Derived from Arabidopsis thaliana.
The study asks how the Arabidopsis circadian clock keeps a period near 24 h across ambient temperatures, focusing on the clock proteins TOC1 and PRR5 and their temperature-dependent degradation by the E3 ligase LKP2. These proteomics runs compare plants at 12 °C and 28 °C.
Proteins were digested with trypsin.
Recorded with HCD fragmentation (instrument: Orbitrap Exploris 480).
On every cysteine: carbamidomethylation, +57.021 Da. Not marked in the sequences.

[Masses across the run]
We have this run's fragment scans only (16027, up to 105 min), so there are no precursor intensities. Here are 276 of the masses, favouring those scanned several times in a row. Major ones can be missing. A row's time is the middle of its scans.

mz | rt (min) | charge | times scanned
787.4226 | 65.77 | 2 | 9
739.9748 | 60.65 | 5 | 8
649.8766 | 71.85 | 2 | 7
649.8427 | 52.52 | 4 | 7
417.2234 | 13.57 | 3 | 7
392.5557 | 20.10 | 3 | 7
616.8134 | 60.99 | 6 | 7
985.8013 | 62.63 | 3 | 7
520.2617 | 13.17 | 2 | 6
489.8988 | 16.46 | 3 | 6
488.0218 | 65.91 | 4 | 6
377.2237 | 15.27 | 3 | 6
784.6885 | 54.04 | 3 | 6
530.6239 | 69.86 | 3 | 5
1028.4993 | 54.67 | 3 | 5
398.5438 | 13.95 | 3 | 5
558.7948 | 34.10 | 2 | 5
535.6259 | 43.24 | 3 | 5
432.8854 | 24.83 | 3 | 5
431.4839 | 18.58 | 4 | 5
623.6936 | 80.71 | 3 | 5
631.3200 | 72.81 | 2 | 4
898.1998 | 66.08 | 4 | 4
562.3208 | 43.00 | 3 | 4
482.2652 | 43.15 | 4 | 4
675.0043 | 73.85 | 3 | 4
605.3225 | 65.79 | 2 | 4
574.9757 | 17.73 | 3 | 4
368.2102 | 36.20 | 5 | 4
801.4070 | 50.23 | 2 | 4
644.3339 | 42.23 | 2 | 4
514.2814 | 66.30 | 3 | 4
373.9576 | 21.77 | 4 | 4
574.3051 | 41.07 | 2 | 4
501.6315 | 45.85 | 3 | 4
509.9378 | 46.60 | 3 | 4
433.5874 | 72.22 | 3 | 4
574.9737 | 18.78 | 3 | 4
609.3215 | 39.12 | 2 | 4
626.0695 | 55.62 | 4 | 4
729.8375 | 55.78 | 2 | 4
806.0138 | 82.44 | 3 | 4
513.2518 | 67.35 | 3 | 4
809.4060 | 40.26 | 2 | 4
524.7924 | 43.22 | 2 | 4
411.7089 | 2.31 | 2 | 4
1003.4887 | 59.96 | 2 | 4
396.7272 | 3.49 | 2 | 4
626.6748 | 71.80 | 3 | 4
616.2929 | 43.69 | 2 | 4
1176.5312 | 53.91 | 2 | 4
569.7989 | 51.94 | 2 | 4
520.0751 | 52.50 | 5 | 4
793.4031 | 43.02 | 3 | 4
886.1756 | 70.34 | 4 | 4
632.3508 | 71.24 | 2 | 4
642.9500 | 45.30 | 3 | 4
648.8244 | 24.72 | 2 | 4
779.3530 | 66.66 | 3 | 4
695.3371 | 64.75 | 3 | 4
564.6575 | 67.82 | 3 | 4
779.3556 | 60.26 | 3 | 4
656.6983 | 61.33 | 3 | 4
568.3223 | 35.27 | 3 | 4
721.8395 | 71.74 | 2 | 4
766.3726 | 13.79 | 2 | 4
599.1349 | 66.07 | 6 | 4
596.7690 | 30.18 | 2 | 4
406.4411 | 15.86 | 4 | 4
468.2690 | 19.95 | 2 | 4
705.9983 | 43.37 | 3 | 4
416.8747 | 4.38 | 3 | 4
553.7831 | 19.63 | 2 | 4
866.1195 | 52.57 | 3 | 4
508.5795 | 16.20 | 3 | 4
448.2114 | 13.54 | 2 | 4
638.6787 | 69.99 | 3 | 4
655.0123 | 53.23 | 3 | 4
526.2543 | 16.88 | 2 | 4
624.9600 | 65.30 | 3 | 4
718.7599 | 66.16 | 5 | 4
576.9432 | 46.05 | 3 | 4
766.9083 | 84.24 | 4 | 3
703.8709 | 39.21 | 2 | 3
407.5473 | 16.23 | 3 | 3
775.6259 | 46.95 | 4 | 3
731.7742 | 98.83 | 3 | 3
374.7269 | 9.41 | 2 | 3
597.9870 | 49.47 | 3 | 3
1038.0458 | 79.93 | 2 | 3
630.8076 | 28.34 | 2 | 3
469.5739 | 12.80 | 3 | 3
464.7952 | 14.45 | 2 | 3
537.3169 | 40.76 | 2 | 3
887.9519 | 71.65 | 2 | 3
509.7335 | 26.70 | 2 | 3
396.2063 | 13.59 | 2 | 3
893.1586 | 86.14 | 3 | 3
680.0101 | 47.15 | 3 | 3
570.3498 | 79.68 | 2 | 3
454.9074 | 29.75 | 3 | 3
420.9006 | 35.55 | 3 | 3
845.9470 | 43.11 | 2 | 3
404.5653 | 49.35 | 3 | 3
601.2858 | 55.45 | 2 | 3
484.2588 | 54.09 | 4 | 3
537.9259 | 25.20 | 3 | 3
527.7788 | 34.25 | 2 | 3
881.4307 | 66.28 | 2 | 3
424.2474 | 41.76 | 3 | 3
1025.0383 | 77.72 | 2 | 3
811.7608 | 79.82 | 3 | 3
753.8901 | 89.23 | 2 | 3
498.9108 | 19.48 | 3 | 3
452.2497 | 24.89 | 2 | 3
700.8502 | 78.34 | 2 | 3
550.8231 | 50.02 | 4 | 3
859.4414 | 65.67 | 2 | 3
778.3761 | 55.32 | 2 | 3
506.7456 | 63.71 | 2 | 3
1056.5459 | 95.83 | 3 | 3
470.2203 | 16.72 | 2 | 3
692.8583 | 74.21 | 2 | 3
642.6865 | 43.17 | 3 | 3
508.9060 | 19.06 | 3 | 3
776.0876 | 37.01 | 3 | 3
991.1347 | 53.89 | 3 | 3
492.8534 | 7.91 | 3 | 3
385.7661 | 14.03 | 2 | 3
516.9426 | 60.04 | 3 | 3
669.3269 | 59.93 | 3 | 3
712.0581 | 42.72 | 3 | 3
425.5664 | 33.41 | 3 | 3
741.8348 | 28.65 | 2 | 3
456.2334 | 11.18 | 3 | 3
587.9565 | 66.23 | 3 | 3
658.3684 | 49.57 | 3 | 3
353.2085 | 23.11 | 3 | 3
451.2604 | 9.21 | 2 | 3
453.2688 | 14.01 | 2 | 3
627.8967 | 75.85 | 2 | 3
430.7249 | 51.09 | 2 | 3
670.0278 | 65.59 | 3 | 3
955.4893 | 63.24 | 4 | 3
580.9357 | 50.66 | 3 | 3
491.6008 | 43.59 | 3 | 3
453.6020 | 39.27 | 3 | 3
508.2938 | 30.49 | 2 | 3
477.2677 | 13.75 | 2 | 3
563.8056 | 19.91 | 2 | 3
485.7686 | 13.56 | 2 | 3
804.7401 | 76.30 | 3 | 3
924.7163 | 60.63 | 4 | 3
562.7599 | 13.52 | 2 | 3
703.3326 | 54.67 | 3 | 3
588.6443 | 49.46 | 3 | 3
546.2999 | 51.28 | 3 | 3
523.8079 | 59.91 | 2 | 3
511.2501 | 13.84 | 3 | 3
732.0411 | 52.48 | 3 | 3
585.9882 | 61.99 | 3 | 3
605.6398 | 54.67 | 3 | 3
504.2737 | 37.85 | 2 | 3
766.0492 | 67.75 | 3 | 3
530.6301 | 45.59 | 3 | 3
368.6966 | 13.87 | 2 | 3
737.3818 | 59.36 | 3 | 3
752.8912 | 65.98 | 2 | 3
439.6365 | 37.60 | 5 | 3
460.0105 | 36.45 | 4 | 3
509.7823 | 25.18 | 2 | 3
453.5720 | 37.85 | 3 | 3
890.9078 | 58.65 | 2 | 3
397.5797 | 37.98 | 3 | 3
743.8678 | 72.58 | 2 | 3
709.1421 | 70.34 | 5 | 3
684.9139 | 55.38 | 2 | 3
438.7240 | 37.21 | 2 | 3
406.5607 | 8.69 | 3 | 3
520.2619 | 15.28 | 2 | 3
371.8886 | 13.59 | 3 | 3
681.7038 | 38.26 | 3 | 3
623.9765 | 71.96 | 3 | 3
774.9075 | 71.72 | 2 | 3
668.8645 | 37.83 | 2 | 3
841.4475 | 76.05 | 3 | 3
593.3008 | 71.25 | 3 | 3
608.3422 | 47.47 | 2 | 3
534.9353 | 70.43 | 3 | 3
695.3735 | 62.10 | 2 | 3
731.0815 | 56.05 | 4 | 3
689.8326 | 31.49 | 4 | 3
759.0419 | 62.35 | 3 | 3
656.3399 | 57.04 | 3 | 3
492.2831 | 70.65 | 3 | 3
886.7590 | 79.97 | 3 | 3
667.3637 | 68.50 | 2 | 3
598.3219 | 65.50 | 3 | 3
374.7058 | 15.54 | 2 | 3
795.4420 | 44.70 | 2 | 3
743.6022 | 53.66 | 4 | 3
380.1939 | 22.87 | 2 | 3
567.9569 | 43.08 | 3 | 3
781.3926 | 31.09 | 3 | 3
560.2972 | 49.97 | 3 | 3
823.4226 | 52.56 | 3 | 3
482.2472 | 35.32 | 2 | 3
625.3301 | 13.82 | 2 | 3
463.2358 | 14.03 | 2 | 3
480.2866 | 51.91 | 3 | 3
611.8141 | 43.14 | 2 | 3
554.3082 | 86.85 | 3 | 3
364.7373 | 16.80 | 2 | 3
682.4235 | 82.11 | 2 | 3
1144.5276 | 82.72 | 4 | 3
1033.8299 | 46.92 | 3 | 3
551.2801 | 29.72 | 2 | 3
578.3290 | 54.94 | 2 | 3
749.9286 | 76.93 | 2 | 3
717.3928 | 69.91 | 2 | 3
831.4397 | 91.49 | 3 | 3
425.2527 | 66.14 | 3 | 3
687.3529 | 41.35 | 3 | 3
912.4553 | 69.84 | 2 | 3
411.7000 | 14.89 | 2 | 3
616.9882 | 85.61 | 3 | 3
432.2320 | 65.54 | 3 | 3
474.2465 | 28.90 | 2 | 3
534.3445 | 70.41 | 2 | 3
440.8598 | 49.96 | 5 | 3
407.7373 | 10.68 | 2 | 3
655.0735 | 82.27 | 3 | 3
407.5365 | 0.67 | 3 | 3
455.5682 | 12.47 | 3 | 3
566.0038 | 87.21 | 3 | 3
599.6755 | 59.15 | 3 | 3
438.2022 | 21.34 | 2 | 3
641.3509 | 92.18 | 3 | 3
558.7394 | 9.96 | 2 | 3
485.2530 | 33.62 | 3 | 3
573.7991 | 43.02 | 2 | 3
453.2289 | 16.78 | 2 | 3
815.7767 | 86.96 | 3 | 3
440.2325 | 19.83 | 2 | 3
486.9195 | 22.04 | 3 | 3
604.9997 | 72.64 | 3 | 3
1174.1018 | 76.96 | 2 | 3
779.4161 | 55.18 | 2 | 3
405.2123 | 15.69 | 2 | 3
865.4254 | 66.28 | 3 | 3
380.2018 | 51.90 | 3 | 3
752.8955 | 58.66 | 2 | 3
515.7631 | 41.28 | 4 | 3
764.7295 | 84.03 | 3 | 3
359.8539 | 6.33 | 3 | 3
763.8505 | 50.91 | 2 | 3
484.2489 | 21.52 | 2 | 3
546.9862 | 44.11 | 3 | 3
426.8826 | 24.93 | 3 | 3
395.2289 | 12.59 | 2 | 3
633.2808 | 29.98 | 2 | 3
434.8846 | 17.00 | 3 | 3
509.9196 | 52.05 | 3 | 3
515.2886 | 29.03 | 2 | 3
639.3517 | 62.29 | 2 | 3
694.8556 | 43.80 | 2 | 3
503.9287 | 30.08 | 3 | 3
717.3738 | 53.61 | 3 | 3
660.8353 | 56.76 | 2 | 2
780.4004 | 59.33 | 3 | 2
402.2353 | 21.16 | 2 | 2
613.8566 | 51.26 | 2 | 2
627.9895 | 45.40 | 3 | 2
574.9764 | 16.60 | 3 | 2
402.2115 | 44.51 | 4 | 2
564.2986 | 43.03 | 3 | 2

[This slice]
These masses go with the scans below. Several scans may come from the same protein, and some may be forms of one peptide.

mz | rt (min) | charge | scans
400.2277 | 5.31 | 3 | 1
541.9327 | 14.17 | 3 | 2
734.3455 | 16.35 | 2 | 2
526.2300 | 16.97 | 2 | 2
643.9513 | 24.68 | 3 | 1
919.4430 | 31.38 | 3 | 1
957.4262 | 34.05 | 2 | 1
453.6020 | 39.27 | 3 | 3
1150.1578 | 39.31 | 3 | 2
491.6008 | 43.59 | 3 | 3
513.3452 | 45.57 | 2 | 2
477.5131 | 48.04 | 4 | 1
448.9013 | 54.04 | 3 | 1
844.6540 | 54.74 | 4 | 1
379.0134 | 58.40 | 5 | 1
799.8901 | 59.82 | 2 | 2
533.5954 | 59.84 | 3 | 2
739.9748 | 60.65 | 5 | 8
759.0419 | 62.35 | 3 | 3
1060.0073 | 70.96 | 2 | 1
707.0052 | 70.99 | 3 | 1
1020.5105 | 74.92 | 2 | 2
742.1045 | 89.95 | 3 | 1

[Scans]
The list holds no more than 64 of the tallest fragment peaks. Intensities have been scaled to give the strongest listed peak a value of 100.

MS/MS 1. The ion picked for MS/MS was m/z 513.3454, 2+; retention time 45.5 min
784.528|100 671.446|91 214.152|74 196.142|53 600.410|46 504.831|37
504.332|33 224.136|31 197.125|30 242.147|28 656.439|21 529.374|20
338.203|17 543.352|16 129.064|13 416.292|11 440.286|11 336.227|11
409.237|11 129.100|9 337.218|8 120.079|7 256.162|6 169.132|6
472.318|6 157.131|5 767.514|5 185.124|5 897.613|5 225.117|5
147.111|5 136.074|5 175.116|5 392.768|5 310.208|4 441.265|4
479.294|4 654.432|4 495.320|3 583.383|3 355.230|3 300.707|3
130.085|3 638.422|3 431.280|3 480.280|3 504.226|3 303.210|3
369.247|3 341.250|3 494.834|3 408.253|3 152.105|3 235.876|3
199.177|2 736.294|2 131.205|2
Matches:
1. QIIAALLRK [99%]
Fragment assignments: y1 147.111; y2 303.210; y3 416.292; y4 529.374; y5 600.410; y5++ 300.707; y6 671.446; y6++ 336.227; y7 784.528; y7++ 392.768; y8 897.613; b2 242.147; b3 355.230; b8++ 440.286; y1-H2O 129.100; y1-NH3 130.085; y5-NH3 583.383; b2-H2O 224.136; b2-NH3 225.117; b3-H2O 337.218; b3-NH3 338.203; b4-H2O 408.253; b4-NH3 409.237; b5-H2O 479.294; b5-NH3 480.280; b8-H2O++ 431.280; a2 214.152; prec-H2O++ 504.332; int(IA-CO) 157.131; int(IA) 185.124; int(IAA) 256.162; int(IIAA) 369.247; prec-H2O++ isotope 504.831

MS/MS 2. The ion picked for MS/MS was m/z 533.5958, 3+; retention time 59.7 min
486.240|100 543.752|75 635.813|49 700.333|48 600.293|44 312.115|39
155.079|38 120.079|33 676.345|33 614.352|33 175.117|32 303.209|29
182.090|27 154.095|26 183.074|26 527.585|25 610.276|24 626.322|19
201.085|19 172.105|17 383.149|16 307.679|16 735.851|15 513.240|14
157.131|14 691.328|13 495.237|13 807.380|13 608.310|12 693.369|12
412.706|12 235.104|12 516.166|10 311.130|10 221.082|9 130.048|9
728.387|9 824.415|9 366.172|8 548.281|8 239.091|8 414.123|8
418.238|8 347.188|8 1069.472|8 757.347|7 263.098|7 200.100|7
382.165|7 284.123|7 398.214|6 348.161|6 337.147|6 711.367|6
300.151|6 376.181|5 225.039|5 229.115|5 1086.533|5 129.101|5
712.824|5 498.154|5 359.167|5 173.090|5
Matches:
1. QAEAIDFMGASFRR [99%]
Fragment assignments: y1 175.117; y6 693.369; y6++ 347.188; y7 824.415; y7++ 412.706; y8++ 486.240; y9++ 543.752; y10++ 600.293; y11++ 635.813; y12++ 700.333; y13++ 735.851; b2 200.100; b13++ 712.824; y4-NH3 548.281; y6-NH3 676.345; y7-NH3 807.380; y9-NH3 1069.472; y12-H2O++ 691.328; b2-H2O 182.090; b2-NH3 183.074; b3-H2O 311.130; b3-NH3 312.115; b4-H2O 382.165; b4-NH3 383.149; b6-H2O 610.276; b7-H2O 757.347; a2 172.105; prec-H2O+++ 527.585; int(AE-CO) 173.090; int(AE) 201.085; int(SF) 235.104; int(DF) 263.098; int(AID) 300.151; int(IDF) 376.181; imm F 120.079
Further peaks fit a co-eluting peptide: EVHFLPFNPVDKR/3 at m/z 533.29, with b2 229.115; y2 303.209; b3 366.172; y3 418.238; b4 513.240; y5 614.352; b5 626.322

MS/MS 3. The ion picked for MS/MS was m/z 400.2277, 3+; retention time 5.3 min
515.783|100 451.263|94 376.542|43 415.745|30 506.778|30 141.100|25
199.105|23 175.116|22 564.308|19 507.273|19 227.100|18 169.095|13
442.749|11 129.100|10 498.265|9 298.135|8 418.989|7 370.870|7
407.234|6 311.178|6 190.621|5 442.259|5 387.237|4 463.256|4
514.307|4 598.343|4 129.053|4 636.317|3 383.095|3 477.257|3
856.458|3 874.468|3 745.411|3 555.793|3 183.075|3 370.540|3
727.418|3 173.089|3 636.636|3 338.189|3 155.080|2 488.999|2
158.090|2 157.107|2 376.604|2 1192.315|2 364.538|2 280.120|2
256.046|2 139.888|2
Matches:
1. APEAGGGKLSRR [99%]
Fragment assignments: y1 175.116; y7++ 387.237; y8++ 415.745; y9++ 451.263; y10++ 515.783; y11++ 564.308; y11+++ 376.542; b2 169.095; b3 298.135; y1-H2O 157.107; y1-NH3 158.090; y4-NH3 514.307; y8-NH3++ 407.234; y9-H2O++ 442.259; y9-NH3++ 442.749; y10-H2O++ 506.778; y10-NH3++ 507.273; y11-NH3++ 555.793; a2 141.100; int(PE-CO) 199.105; int(PE) 227.100

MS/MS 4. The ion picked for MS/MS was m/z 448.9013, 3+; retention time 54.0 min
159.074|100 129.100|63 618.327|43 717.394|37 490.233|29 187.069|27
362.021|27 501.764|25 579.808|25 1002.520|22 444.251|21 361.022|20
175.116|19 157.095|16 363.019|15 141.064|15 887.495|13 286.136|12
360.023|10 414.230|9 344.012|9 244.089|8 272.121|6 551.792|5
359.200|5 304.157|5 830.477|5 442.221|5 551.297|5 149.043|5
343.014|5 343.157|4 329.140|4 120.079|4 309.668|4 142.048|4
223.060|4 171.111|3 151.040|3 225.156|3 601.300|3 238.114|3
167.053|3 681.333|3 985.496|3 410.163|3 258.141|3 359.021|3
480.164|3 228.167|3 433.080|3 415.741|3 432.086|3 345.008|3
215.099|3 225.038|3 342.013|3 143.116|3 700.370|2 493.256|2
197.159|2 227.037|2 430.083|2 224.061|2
Matches:
1. DAGVDGLVKWER [99%]
Fragment assignments: y1 175.116; y2 304.157; y3 490.233; y4 618.327; y4++ 309.668; y5 717.394; y5++ 359.200; y6 830.477; y6++ 415.741; y7 887.495; y7++ 444.251; y8 1002.520; y8++ 501.764; y9++ 551.297; y10++ 579.808; b2 187.069; b3 244.089; b4 343.157; y4-NH3 601.300; y5-NH3 700.370; y8-NH3 985.496; y8-NH3++ 493.256; a2 159.074; int(GV-CO) 129.100; int(GL-CO) 143.116; int(GV) 157.095; int(GL) 171.111; int(VD) 215.099; int(VK) 228.167; int(GVD) 272.121; int(DGL) 286.136; int(GVDG) 329.140

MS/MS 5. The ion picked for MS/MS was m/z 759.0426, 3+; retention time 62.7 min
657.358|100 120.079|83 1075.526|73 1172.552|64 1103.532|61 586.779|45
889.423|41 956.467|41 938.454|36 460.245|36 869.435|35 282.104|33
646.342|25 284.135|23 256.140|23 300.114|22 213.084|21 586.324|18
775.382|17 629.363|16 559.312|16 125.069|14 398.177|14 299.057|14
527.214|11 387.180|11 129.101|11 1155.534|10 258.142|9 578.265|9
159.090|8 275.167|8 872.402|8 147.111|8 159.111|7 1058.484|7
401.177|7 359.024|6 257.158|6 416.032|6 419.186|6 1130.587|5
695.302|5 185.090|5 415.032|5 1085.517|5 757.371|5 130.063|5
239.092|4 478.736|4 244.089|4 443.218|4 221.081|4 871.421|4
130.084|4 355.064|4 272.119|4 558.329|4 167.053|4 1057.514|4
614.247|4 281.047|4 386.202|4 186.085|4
Matches:
1. RQTSLAPDSFPWNESVGQQK [99%]
Fragment assignments: y1 147.111; y2 275.167; y4 460.245; y5 559.312; y6 646.342; y7 775.382; y8 889.423; y10 1172.552; y10++ 586.779; b5 586.324; b6 657.358; b8 869.435; b9 956.467; b9++ 478.736; b10 1103.532; y1-H2O 129.101; y1-NH3 130.084; y2-H2O 257.158; y2-NH3 258.142; y3-NH3 386.202; y4-NH3 443.218; y7-H2O 757.371; y8-H2O 871.421; y8-NH3 872.402; y9-NH3 1058.484; y10-NH3 1155.534; y10-NH3++ 578.265; b9-H2O 938.454; b10-H2O 1085.517; a5 558.329; a6 629.363; int(PD-CO) 185.090; int(GQ) 186.085; int(PD) 213.084; int(NE) 244.089; int(PW-CO) 256.140; int(PDS-H2O) 282.104; int(PW) 284.135; int(PDS) 300.114; int(PWN) 398.177; int(PWNE) 527.214; int(PWNES) 614.247; imm F 120.079; imm W 159.090

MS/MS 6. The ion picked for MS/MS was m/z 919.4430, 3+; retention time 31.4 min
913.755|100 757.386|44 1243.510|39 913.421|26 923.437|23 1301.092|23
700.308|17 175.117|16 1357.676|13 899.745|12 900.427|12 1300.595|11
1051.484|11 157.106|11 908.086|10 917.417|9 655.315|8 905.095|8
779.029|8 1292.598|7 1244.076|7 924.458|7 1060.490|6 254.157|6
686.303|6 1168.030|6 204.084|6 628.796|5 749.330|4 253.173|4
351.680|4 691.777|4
Matches:
1. RPNASENQSSGDRPSLHPSSASAFTR [90%]
Fragment assignments: y1 175.117; y9 923.437; y10 1060.490; y13 1357.676; y14++ 757.386; y20++ 1051.484; y25++ 1300.595; b2 254.157; b6 655.315; b12 1243.510; b13++ 700.308; b17++ 917.417; y1-H2O 157.106; prec-H2O+++ 913.421; prec-NH3+++ 913.755; y25++ isotope 1301.092

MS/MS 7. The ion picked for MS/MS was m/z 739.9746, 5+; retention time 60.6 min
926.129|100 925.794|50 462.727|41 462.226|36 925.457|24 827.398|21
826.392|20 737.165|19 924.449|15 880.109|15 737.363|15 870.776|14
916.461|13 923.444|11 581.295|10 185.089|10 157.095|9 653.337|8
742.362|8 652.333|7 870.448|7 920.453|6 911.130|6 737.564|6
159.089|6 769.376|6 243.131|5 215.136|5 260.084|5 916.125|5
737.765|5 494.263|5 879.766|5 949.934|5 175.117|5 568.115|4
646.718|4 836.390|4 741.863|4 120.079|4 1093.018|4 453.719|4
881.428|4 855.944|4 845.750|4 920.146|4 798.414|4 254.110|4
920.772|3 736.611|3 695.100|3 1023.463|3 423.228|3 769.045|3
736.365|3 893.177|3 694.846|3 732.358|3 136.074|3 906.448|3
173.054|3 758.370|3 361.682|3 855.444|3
Matches:
1. IELDLSLRRPNASENQSSGDRPSLHPSSASAFTR [60%]
2. none of these [40%]
Fragment assignments: y1 175.117; y3 423.228; y4 494.263; y5 581.295; y6 652.333; y8 826.392; y9 923.444; y9++ 462.226; b2 243.131; b6-H2O 653.337; a2 215.136; prec-H2O^5 736.365; imm F 120.079; y9++ isotope 462.727; y8 isotope 827.398

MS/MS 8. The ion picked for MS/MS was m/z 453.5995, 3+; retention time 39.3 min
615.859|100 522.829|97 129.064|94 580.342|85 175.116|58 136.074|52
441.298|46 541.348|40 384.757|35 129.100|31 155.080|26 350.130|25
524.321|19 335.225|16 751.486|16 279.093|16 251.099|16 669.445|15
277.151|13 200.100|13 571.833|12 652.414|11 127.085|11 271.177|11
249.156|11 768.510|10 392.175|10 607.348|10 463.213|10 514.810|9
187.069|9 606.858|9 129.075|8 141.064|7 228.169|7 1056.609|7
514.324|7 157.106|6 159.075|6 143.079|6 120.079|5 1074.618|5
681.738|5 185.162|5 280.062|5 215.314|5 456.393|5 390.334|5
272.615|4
Matches:
1. GAADYLVKPLRR [99%]
Fragment assignments: y1 175.116; y4 541.348; y4++ 271.177; y5 669.445; y5++ 335.225; y6 768.510; y6++ 384.757; y7++ 441.298; y8++ 522.829; y9++ 580.342; y10++ 615.859; b2 129.064; b3 200.100; y1-H2O 157.106; y4-NH3 524.321; y5-NH3 652.414; y6-NH3 751.486; y9-NH3++ 571.833; y10-H2O++ 606.858; y10-NH3++ 607.348; int(AA) 143.079; int(AD-CO) 159.075; int(AD) 187.069; int(VK) 228.169; int(YL-CO) 249.156; int(DY-CO) 251.099; int(YL) 277.151; int(DY) 279.093; int(ADY) 350.130; int(DYL) 392.175; int(ADYL) 463.213; imm Y 136.074

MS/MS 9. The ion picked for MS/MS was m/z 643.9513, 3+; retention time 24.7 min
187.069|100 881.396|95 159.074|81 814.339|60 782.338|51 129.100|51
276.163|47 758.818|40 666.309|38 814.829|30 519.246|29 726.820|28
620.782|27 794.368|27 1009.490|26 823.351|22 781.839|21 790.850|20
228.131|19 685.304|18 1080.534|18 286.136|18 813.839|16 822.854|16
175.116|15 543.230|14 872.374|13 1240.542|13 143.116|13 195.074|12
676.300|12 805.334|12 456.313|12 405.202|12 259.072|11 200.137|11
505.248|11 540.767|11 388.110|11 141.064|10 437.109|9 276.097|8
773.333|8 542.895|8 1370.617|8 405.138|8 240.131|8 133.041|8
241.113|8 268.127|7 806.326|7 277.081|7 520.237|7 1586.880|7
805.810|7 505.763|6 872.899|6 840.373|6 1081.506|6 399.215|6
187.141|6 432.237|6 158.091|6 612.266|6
Matches:
1. DAVQM[Oxidation]ECAKSQFNETR [99%]
Fragment assignments: y1 175.116; y2 276.163; y3 405.202; y4 519.246; y5 666.309; y6 794.368; y7 881.396; y8 1009.490; y8++ 505.248; y9 1080.534; y9++ 540.767; y10++ 620.782; y11++ 685.304; y12++ 758.818; y13++ 822.854; y14++ 872.374; b2 187.069; b3 286.136; y1-NH3 158.091; y10-NH3++ 612.266; y11-H2O++ 676.300; y12-CH4SO++ 726.820; y13-CH4SO++ 790.850; y13-H2O++ 813.839; y13-NH3++ 814.339; b3-H2O 268.127; a2 159.074; int(AK) 200.137; int(VQ) 228.131; int(M[Oxidation]E-H2O) 259.072; int(QM[Oxidation]) 276.097; int(M[Oxidation]E) 277.081; int(QM[Oxidation]E) 405.138; int(M[Oxidation]EC) 437.109; imm C(cam) 133.041; y13++ isotope 823.351

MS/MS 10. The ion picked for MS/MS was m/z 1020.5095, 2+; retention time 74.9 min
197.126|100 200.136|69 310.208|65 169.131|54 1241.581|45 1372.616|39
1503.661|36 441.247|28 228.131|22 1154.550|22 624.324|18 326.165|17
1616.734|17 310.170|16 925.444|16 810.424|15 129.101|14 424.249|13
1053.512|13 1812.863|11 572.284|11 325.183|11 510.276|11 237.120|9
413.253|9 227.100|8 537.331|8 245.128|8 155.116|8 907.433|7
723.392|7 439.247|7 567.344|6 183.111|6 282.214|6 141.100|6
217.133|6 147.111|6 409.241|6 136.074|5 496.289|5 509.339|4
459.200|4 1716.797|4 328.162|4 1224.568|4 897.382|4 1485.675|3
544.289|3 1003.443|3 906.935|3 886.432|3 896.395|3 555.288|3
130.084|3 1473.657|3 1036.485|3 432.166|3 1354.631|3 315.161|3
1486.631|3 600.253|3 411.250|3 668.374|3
Matches:
1. NIPVIMMSTQDSVNTVYK [99%]
Fragment assignments: y1 147.111; y2 310.170; y3 409.241; y5 624.324; y6 723.392; y7 810.424; y8 925.444; y9 1053.512; y10 1154.550; y11 1241.581; y12 1372.616; y13 1503.661; y14 1616.734; y16 1812.863; y16++ 906.935; b2 228.131; b3 325.183; b4 424.249; b5 537.331; b6 668.374; b8 886.432; y1-H2O 129.101; y1-NH3 130.084; y8-H2O 907.433; y9-NH3 1036.485; y11-NH3 1224.568; y13-NH3 1486.631; a2 200.136; a5 509.339; int(PV-CO) 169.131; int(PV) 197.126; int(IM-CO) 217.133; int(IM) 245.128; int(IPV) 310.208; int(VNT) 315.161; int(STQD) 432.166; int(PVIM) 441.247; int(PVIMM) 572.284; imm Y 136.074

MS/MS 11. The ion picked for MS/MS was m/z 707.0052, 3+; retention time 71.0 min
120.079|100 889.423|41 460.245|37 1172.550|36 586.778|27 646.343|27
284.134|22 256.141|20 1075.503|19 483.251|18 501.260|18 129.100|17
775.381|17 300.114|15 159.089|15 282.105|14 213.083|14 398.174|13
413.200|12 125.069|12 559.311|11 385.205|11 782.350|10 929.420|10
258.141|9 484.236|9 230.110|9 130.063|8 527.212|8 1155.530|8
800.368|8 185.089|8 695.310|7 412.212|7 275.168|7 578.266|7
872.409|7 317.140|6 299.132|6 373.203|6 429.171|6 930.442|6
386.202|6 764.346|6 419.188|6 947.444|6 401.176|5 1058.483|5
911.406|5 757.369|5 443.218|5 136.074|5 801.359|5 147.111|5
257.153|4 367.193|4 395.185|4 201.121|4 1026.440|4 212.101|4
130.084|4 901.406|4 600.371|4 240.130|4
Relative to scan 5, this peptide measures about 156.11 Da lighter. The peaks in common include scan 5's y2, y4, y5, y6, y7, y8, y10 and y10++. Moved by the same mass: that scan's b9 to 800.368 (b8 here).
Matches:
1. QTSLAPDSFPWNESVGQQK [99%]
Fragment assignments: y1 147.111; y2 275.168; y4 460.245; y5 559.311; y6 646.343; y7 775.381; y8 889.423; y9 1075.503; y10 1172.550; y10++ 586.778; b2 230.110; b3 317.140; b5 501.260; b8 800.368; y1-H2O 129.100; y1-NH3 130.084; y2-NH3 258.141; y3-NH3 386.202; y4-NH3 443.218; y7-H2O 757.369; y9-NH3 1058.483; y10-NH3 1155.530; y10-NH3++ 578.266; y12-NH3++ 695.310; y14-NH3++ 801.359; b2-H2O 212.101; b2-NH3 213.083; b3-H2O 299.132; b3-NH3 300.114; b4-H2O 412.212; b4-NH3 413.200; b5-H2O 483.251; b5-NH3 484.236; b8-H2O 782.350; b9-H2O 929.420; int(SL) 201.121; int(PW-CO) 256.141; int(PW) 284.134; int(TSLA) 373.203; int(PWN) 398.174; imm F 120.079; imm W 159.089

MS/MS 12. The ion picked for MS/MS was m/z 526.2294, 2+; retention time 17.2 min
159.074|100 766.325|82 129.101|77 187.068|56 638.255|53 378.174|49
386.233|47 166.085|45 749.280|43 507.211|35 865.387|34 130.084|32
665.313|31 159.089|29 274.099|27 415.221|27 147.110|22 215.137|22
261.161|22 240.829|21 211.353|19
Matches:
1. DAVQMECAK [99%]
Fragment assignments: y1 147.110; y3 378.174; y4 507.211; y5 638.255; y6 766.325; y7 865.387; b2 187.068; y1-H2O 129.101; y1-NH3 130.084; y6-NH3 749.280; a2 159.074

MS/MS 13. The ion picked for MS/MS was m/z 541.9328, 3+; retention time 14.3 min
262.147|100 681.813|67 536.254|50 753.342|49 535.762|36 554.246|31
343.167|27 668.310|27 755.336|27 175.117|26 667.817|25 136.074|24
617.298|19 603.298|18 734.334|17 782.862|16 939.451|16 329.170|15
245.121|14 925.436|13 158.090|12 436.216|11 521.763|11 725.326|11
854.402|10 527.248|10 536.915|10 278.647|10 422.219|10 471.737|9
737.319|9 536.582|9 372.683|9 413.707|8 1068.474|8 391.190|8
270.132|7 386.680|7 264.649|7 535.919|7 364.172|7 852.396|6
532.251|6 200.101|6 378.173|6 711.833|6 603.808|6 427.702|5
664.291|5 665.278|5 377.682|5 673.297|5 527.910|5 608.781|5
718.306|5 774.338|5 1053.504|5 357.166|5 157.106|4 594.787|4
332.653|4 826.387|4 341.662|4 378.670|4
Matches:
1. RNREESVAQYESR [99%]
Fragment assignments: y1 175.117; y2 262.147; y3 391.190; y4 554.246; y6 753.342; y9 1068.474; y12++ 734.334; b4++ 278.647; b5++ 343.167; b6++ 386.680; b7++ 436.216; b8++ 471.737; b9++ 535.762; b10++ 617.298; b11++ 681.813; b12++ 725.326; y1-H2O 157.106; y1-NH3 158.090; y2-NH3 245.121; y5-H2O 664.291; y5-NH3 665.278; y5-H2O++ 332.653; b4-NH3++ 270.132; b6-NH3 755.336; b6-H2O++ 377.682; b6-NH3++ 378.173; b7-NH3 854.402; b7-NH3++ 427.702; b8-NH3 925.436; b9-NH3++ 527.248; b10-NH3++ 608.781; b11-NH3++ 673.297; prec-H2O+++ 535.919; prec-NH3+++ 536.254; int(AQ) 200.101; imm Y 136.074

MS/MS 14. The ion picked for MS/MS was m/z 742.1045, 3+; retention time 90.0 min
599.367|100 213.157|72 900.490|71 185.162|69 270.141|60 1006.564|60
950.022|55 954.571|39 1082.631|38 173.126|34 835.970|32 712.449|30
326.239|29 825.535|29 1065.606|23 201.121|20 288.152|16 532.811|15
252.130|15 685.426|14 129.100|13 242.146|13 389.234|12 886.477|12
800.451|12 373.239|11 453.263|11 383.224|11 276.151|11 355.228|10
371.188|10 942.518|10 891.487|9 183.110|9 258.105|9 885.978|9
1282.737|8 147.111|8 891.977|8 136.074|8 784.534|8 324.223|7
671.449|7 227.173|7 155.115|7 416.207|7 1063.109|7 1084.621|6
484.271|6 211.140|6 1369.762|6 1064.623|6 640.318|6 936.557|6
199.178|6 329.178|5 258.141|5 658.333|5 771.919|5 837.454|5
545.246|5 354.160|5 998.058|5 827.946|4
Compared with scan 1, the neutral mass is about 1198.62 Da heavier. Recurring here: scan 1's y1, y6 and y7.
Matches:
1. VLLVEADDSTRQIIAALLRK [99%]
Fragment assignments: y1 147.111; y6 671.449; y7 784.534; y12++ 685.426; y14++ 800.451; y15++ 835.970; y16++ 900.490; y17++ 950.022; y18++ 1006.564; y19++ 1063.109; b2 213.157; b3 326.239; y1-H2O 129.100; y16-H2O++ 891.487; y16-NH3++ 891.977; y18-NH3++ 998.058; a2 185.162; int(QII) 355.228

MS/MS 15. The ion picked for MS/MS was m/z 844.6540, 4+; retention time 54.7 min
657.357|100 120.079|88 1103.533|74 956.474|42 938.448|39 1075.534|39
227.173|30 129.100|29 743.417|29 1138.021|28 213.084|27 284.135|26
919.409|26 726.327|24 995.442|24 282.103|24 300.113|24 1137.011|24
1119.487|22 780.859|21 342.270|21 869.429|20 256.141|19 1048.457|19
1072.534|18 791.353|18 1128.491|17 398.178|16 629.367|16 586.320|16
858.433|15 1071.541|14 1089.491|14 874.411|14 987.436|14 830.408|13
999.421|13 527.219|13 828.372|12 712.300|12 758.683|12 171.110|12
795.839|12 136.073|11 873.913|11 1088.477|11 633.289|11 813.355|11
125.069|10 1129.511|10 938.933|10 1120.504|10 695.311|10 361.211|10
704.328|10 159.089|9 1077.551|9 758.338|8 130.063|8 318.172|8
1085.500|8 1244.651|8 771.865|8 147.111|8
Relative to scan 5, the neutral mass is about 1100.48 Da heavier. The peaks in common include scan 5's b5, b6, b8, b9, b10 and y1. Moved by the same mass, divided by the ion's charge: that scan's y10++ to 1137.011 (y22++ here).
Matches:
1. RQTSLAPDSFPWNESVGQQKAEGASANNSNGK [99%]
Fragment assignments: y1 147.111; y3 318.172; y6 633.289; y7 704.328; y8 791.353; y10 919.409; y11 1048.457; y12 1119.487; y16++ 780.859; y17++ 830.408; y18++ 873.913; y19++ 938.448; y20++ 995.442; y21++ 1088.477; y22++ 1137.011; y22+++ 758.338; b5 586.320; b6 657.357; b8 869.429; b9 956.474; b10 1103.533; y1-H2O 129.100; y16-H2O++ 771.865; y22-NH3++ 1128.491; b20-NH3++ 1120.504; a6 629.367; a10 1075.534; int(PD) 213.084; int(PW-CO) 256.141; int(PDS-H2O) 282.103; int(PW) 284.135; int(PDS) 300.113; int(PWN) 398.178; int(PWNE) 527.219; imm F 120.079; imm W 159.089; y18++ isotope 874.411

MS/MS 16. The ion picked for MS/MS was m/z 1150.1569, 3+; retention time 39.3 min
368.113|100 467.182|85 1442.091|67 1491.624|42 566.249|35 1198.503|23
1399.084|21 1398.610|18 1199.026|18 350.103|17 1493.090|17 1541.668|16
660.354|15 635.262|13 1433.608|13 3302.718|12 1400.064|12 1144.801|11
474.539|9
Matches:
1. DDHVVSGNGGDAQSSCTRPEMEGESADVEVSAR [60%]
2. none of these [40%]
Fragment assignments: y6 660.354; y22++ 1198.503; y28++ 1442.091; y29++ 1491.624; b3 368.113; b4 467.182; b5 566.249; b3-H2O 350.103

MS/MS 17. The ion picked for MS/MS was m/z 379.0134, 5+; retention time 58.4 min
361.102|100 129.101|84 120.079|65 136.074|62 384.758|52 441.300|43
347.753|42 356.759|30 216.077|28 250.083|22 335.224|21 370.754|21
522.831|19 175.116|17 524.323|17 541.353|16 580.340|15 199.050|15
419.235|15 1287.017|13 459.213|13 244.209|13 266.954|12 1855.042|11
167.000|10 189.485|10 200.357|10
Relative to scan 8, this peptide measures about 532.25 Da heavier. The peaks in common include scan 8's y1, y4, y5++, y6++, y7++, y8++ and y9++.
Matches:
1. CMLKGAADYLVKPLRR [90%]
Fragment assignments: y1 175.116; y4 541.353; y5++ 335.224; y6++ 384.758; y7++ 441.300; y8++ 522.831; y9++ 580.340; y4-NH3 524.323; imm Y 136.074

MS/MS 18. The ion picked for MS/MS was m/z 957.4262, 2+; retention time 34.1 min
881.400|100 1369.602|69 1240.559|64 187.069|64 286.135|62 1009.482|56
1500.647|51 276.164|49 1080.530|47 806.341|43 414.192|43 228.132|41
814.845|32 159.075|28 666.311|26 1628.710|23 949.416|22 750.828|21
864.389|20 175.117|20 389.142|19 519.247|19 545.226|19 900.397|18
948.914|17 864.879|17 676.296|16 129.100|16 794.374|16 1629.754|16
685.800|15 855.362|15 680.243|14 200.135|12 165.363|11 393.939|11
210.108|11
Against scan 9, the neutral mass is about 15.99 Da lighter. Recurring here: scan 9's y1, y2, y4, y5, y6, y7, y8 and y9. Moved by the same mass, divided by the ion's charge: that scan's y12++ to 750.828, y13++ to 814.845, y14++ to 864.389.
Matches:
1. DAVQMECAKSQFNETR [99%]
Fragment assignments: y1 175.117; y2 276.164; y4 519.247; y5 666.311; y6 794.374; y7 881.400; y8 1009.482; y9 1080.530; y10 1240.559; y11 1369.602; y12 1500.647; y12++ 750.828; y13 1628.710; y13++ 814.845; y14++ 864.389; b2 187.069; b3 286.135; b4 414.192; b5 545.226; y11-H2O++ 676.296; y13-NH3++ 806.341; a2 159.075; prec-NH3++ 948.914; int(AK) 200.135; int(VQ) 228.132; int(QME) 389.142; prec-NH3++ isotope 949.416

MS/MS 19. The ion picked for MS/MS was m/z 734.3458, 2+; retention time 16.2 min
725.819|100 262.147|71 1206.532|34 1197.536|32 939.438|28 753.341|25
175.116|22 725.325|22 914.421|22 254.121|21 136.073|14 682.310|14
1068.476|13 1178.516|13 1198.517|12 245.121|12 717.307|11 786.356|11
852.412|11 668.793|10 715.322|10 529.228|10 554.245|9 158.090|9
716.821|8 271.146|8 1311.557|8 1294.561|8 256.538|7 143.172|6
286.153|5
Against scan 13, this peptide measures about 156.10 Da lighter. The peaks in common include scan 13's y1, y2, y4, y6 and y9.
Matches:
1. NREESVAQYESR [99%]
Fragment assignments: y1 175.116; y2 262.147; y4 554.245; y5 682.310; y6 753.341; y7 852.412; y8 939.438; y9 1068.476; y10 1197.536; b2 271.146; b4 529.228; b6 715.322; b7 786.356; b8 914.421; b10 1206.532; y1-NH3 158.090; y2-NH3 245.121; y11-NH3++ 668.793; b2-NH3 254.121; prec-H2O++ 725.325; prec-NH3++ 725.819; imm Y 136.073

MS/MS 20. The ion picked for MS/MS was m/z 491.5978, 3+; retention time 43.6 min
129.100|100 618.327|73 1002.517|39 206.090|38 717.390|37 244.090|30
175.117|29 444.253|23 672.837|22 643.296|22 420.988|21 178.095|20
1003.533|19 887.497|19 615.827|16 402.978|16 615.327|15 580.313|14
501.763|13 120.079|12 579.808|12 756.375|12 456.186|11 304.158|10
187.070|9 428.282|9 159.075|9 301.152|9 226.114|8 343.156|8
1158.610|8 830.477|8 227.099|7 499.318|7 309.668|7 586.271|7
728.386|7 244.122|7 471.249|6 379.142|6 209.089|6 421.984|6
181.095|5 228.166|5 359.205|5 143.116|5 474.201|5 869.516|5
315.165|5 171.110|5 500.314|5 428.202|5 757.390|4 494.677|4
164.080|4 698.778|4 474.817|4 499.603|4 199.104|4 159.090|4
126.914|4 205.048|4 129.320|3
Against scan 4, this peptide measures about 128.09 Da heavier. The peaks in common include scan 4's y5, y5++, y6, y7, y7++, y8, y8++ and y10++. Shifted by that mass: that scan's b2 to 315.165 (b3 here), b4 to 471.249 (b5 here).
Matches:
1. KDAGVDGLVKWER [99%]
Fragment assignments: y1 175.117; y2 304.158; y4 618.327; y4++ 309.668; y5 717.390; y5++ 359.205; y6 830.477; y7 887.497; y7++ 444.253; y8 1002.517; y8++ 501.763; y10 1158.610; y10++ 579.808; y11++ 615.327; y12++ 672.837; b2 244.122; b3 315.165; b5 471.249; b6 586.271; b7 643.296; b8 756.375; y4-NH3++ 301.152; b2-H2O 226.114; b2-NH3 227.099; a8 728.386; int(GL-CO) 143.116; int(DA-CO) 159.075; int(GL) 171.110; int(DA) 187.070; int(VK) 228.166; int(DAG) 244.090; int(DAGV) 343.156; imm W 159.090; y10++ isotope 580.313; y11++ isotope 615.827

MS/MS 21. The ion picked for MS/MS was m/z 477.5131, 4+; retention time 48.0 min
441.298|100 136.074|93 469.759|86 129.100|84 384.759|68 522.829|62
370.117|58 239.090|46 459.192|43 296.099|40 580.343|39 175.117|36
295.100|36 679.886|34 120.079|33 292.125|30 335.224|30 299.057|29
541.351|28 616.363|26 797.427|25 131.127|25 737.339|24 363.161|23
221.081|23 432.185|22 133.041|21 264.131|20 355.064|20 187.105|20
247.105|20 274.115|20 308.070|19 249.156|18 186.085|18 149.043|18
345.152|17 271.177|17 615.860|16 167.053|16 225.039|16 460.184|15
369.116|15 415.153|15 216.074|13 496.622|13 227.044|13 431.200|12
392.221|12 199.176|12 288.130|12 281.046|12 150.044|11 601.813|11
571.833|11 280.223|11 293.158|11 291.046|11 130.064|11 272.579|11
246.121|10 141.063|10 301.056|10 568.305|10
Compared with scan 17, the neutral mass is about 15.99 Da heavier. Recurring here: scan 17's y1, y4, y5++, y6++, y7++, y8++ and y9++.
Matches:
1. CM[Oxidation]LKGAADYLVKPLRR [99%]
Fragment assignments: y1 175.117; y4 541.351; y4++ 271.177; y5++ 335.224; y6++ 384.759; y7++ 441.298; y8++ 522.829; y9++ 580.343; y10++ 615.860; y12++ 679.886; b2 308.070; b8++ 432.185; y9-NH3++ 571.833; a1 133.041; imm Y 136.074

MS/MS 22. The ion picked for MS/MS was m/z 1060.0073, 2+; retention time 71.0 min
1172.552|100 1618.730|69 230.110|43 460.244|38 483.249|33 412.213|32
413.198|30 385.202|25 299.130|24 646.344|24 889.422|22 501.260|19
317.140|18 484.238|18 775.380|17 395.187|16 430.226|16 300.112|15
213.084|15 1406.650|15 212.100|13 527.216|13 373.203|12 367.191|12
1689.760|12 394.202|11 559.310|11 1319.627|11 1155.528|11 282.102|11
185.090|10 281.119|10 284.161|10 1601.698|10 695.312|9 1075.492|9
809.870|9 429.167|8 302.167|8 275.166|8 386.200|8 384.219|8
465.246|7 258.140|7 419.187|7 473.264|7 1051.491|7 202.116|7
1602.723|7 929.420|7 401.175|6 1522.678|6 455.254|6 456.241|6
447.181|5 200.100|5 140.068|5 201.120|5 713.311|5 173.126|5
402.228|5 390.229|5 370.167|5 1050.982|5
The same neutral mass as scan 11, in a different charge state and at about the same time. Shared peaks include scan 11's y2, y4, y5, y6, y7, y8, y9 and y10.
Matches:
1. QTSLAPDSFPWNESVGQQK [99%]
Fragment assignments: y2 275.166; y4 460.244; y5 559.310; y6 646.344; y7 775.380; y8 889.422; y9 1075.492; y10 1172.552; y11 1319.627; y12 1406.650; y14 1618.730; y14++ 809.870; y15 1689.760; b2 230.110; b3 317.140; b4 430.226; b5 501.260; y2-NH3 258.140; y3-NH3 386.200; y10-NH3 1155.528; y12-NH3++ 695.312; y14-NH3 1601.698; b2-H2O 212.100; b2-NH3 213.084; b3-H2O 299.130; b3-NH3 300.112; b4-H2O 412.213; b4-NH3 413.198; b5-H2O 483.249; b5-NH3 484.238; b9-H2O 929.420; a2 202.116; a4 402.228; a5 473.264; prec-H2O++ 1050.982; prec-NH3++ 1051.491; int(SL-CO) 173.126; int(SL) 201.120; int(TSL) 302.167; int(TSLA) 373.203; int(PDSF) 447.181; int(PWNE) 527.216; int(PWNESV) 713.311

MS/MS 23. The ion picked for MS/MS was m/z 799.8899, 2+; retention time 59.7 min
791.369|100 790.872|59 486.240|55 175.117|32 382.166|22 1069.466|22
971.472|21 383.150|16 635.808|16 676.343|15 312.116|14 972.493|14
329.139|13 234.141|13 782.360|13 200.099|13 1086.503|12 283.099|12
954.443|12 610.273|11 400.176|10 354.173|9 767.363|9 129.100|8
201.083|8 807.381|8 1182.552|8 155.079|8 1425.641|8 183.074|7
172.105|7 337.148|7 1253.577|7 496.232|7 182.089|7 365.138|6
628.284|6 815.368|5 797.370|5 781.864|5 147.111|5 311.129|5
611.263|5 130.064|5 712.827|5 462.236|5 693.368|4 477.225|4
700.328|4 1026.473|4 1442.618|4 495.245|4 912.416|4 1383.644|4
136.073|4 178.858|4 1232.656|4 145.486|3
Same neutral mass as scan 2, at another charge and at about the same time. Shared peaks include scan 2's b2, b13++, y1, y6, y8++, y11++ and y12++.
Matches:
1. QAEAIDFMGASFRR [90%]
Fragment assignments: y1 175.117; y6 693.368; y8 971.472; y8++ 486.240; y9 1086.503; y11++ 635.808; y12++ 700.328; b2 200.099; b3 329.139; b4 400.176; b6 628.284; b13++ 712.827; y6-NH3 676.343; y7-NH3 807.381; y8-NH3 954.443; y9-NH3 1069.466; y10-NH3 1182.552; b2-H2O 182.089; b2-NH3 183.074; b3-H2O 311.129; b3-NH3 312.116; b4-H2O 382.166; b4-NH3 383.150; b5-H2O 495.245; b5-NH3 496.232; b6-H2O 610.273; b6-NH3 611.263; a2 172.105; prec-H2O++ 790.872; prec-NH3++ 791.369; int(AE) 201.083; int(ASFR) 462.236

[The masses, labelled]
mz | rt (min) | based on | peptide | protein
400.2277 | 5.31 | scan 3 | APEAGGGKLSRR | APRR5
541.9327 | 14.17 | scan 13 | RNREESVAQYESR | APRR5
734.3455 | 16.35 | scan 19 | NREESVAQYESR | APRR5
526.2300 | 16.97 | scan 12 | DAVQMECAK | APRR5
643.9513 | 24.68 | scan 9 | DAVQM[Oxidation]ECAKSQFNETR | APRR5
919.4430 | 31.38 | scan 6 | RPNASENQSSGDRPSLHPSSASAFTR | APRR5
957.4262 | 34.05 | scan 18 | DAVQMECAKSQFNETR | APRR5
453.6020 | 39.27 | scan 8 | GAADYLVKPLRR | APRR5
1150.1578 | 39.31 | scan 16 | DDHVVSGNGGDAQSSCTRPEMEGESADVEVSAR (uncertain) | APRR5, if the peptide is right
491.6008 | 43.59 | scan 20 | KDAGVDGLVKWER | APRR5
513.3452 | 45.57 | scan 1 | QIIAALLRK | APRR5
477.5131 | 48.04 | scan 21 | CM[Oxidation]LKGAADYLVKPLRR | APRR5
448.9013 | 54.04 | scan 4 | DAGVDGLVKWER | APRR5
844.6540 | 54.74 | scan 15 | RQTSLAPDSFPWNESVGQQKAEGASANNSNGK | APRR5
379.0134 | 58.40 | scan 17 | CMLKGAADYLVKPLRR | APRR5
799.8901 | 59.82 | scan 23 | QAEAIDFMGASFRR | APRR5
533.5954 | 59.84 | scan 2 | QAEAIDFMGASFRR | APRR5
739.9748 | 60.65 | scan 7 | IELDLSLRRPNASENQSSGDRPSLHPSSASAFTR (uncertain) | APRR5, if the peptide is right
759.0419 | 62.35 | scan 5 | RQTSLAPDSFPWNESVGQQK | APRR5
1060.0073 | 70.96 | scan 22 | QTSLAPDSFPWNESVGQQK | APRR5
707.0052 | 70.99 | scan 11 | QTSLAPDSFPWNESVGQQK | APRR5
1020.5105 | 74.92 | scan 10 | NIPVIMMSTQDSVNTVYK | APRR5
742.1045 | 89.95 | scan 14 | VLLVEADDSTRQIIAALLRK | APRR5

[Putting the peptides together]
- Scans 1, 2, 3, 4, 5, 6, 8, 9, 10, 11, 12, 13, 14, 15, 17, 18, 19, 20, 21, 22 and 23: 17 peptides of Two-component response regulator-like APRR5 (APRR5, Q6LA42). These scans cover residues 15-26, 31-43, 52-71, 125-158, 171-202, 237-252, 262-275, 279-291 and 300-325 of its 558 residues. Scans 7 and 16 may belong here too.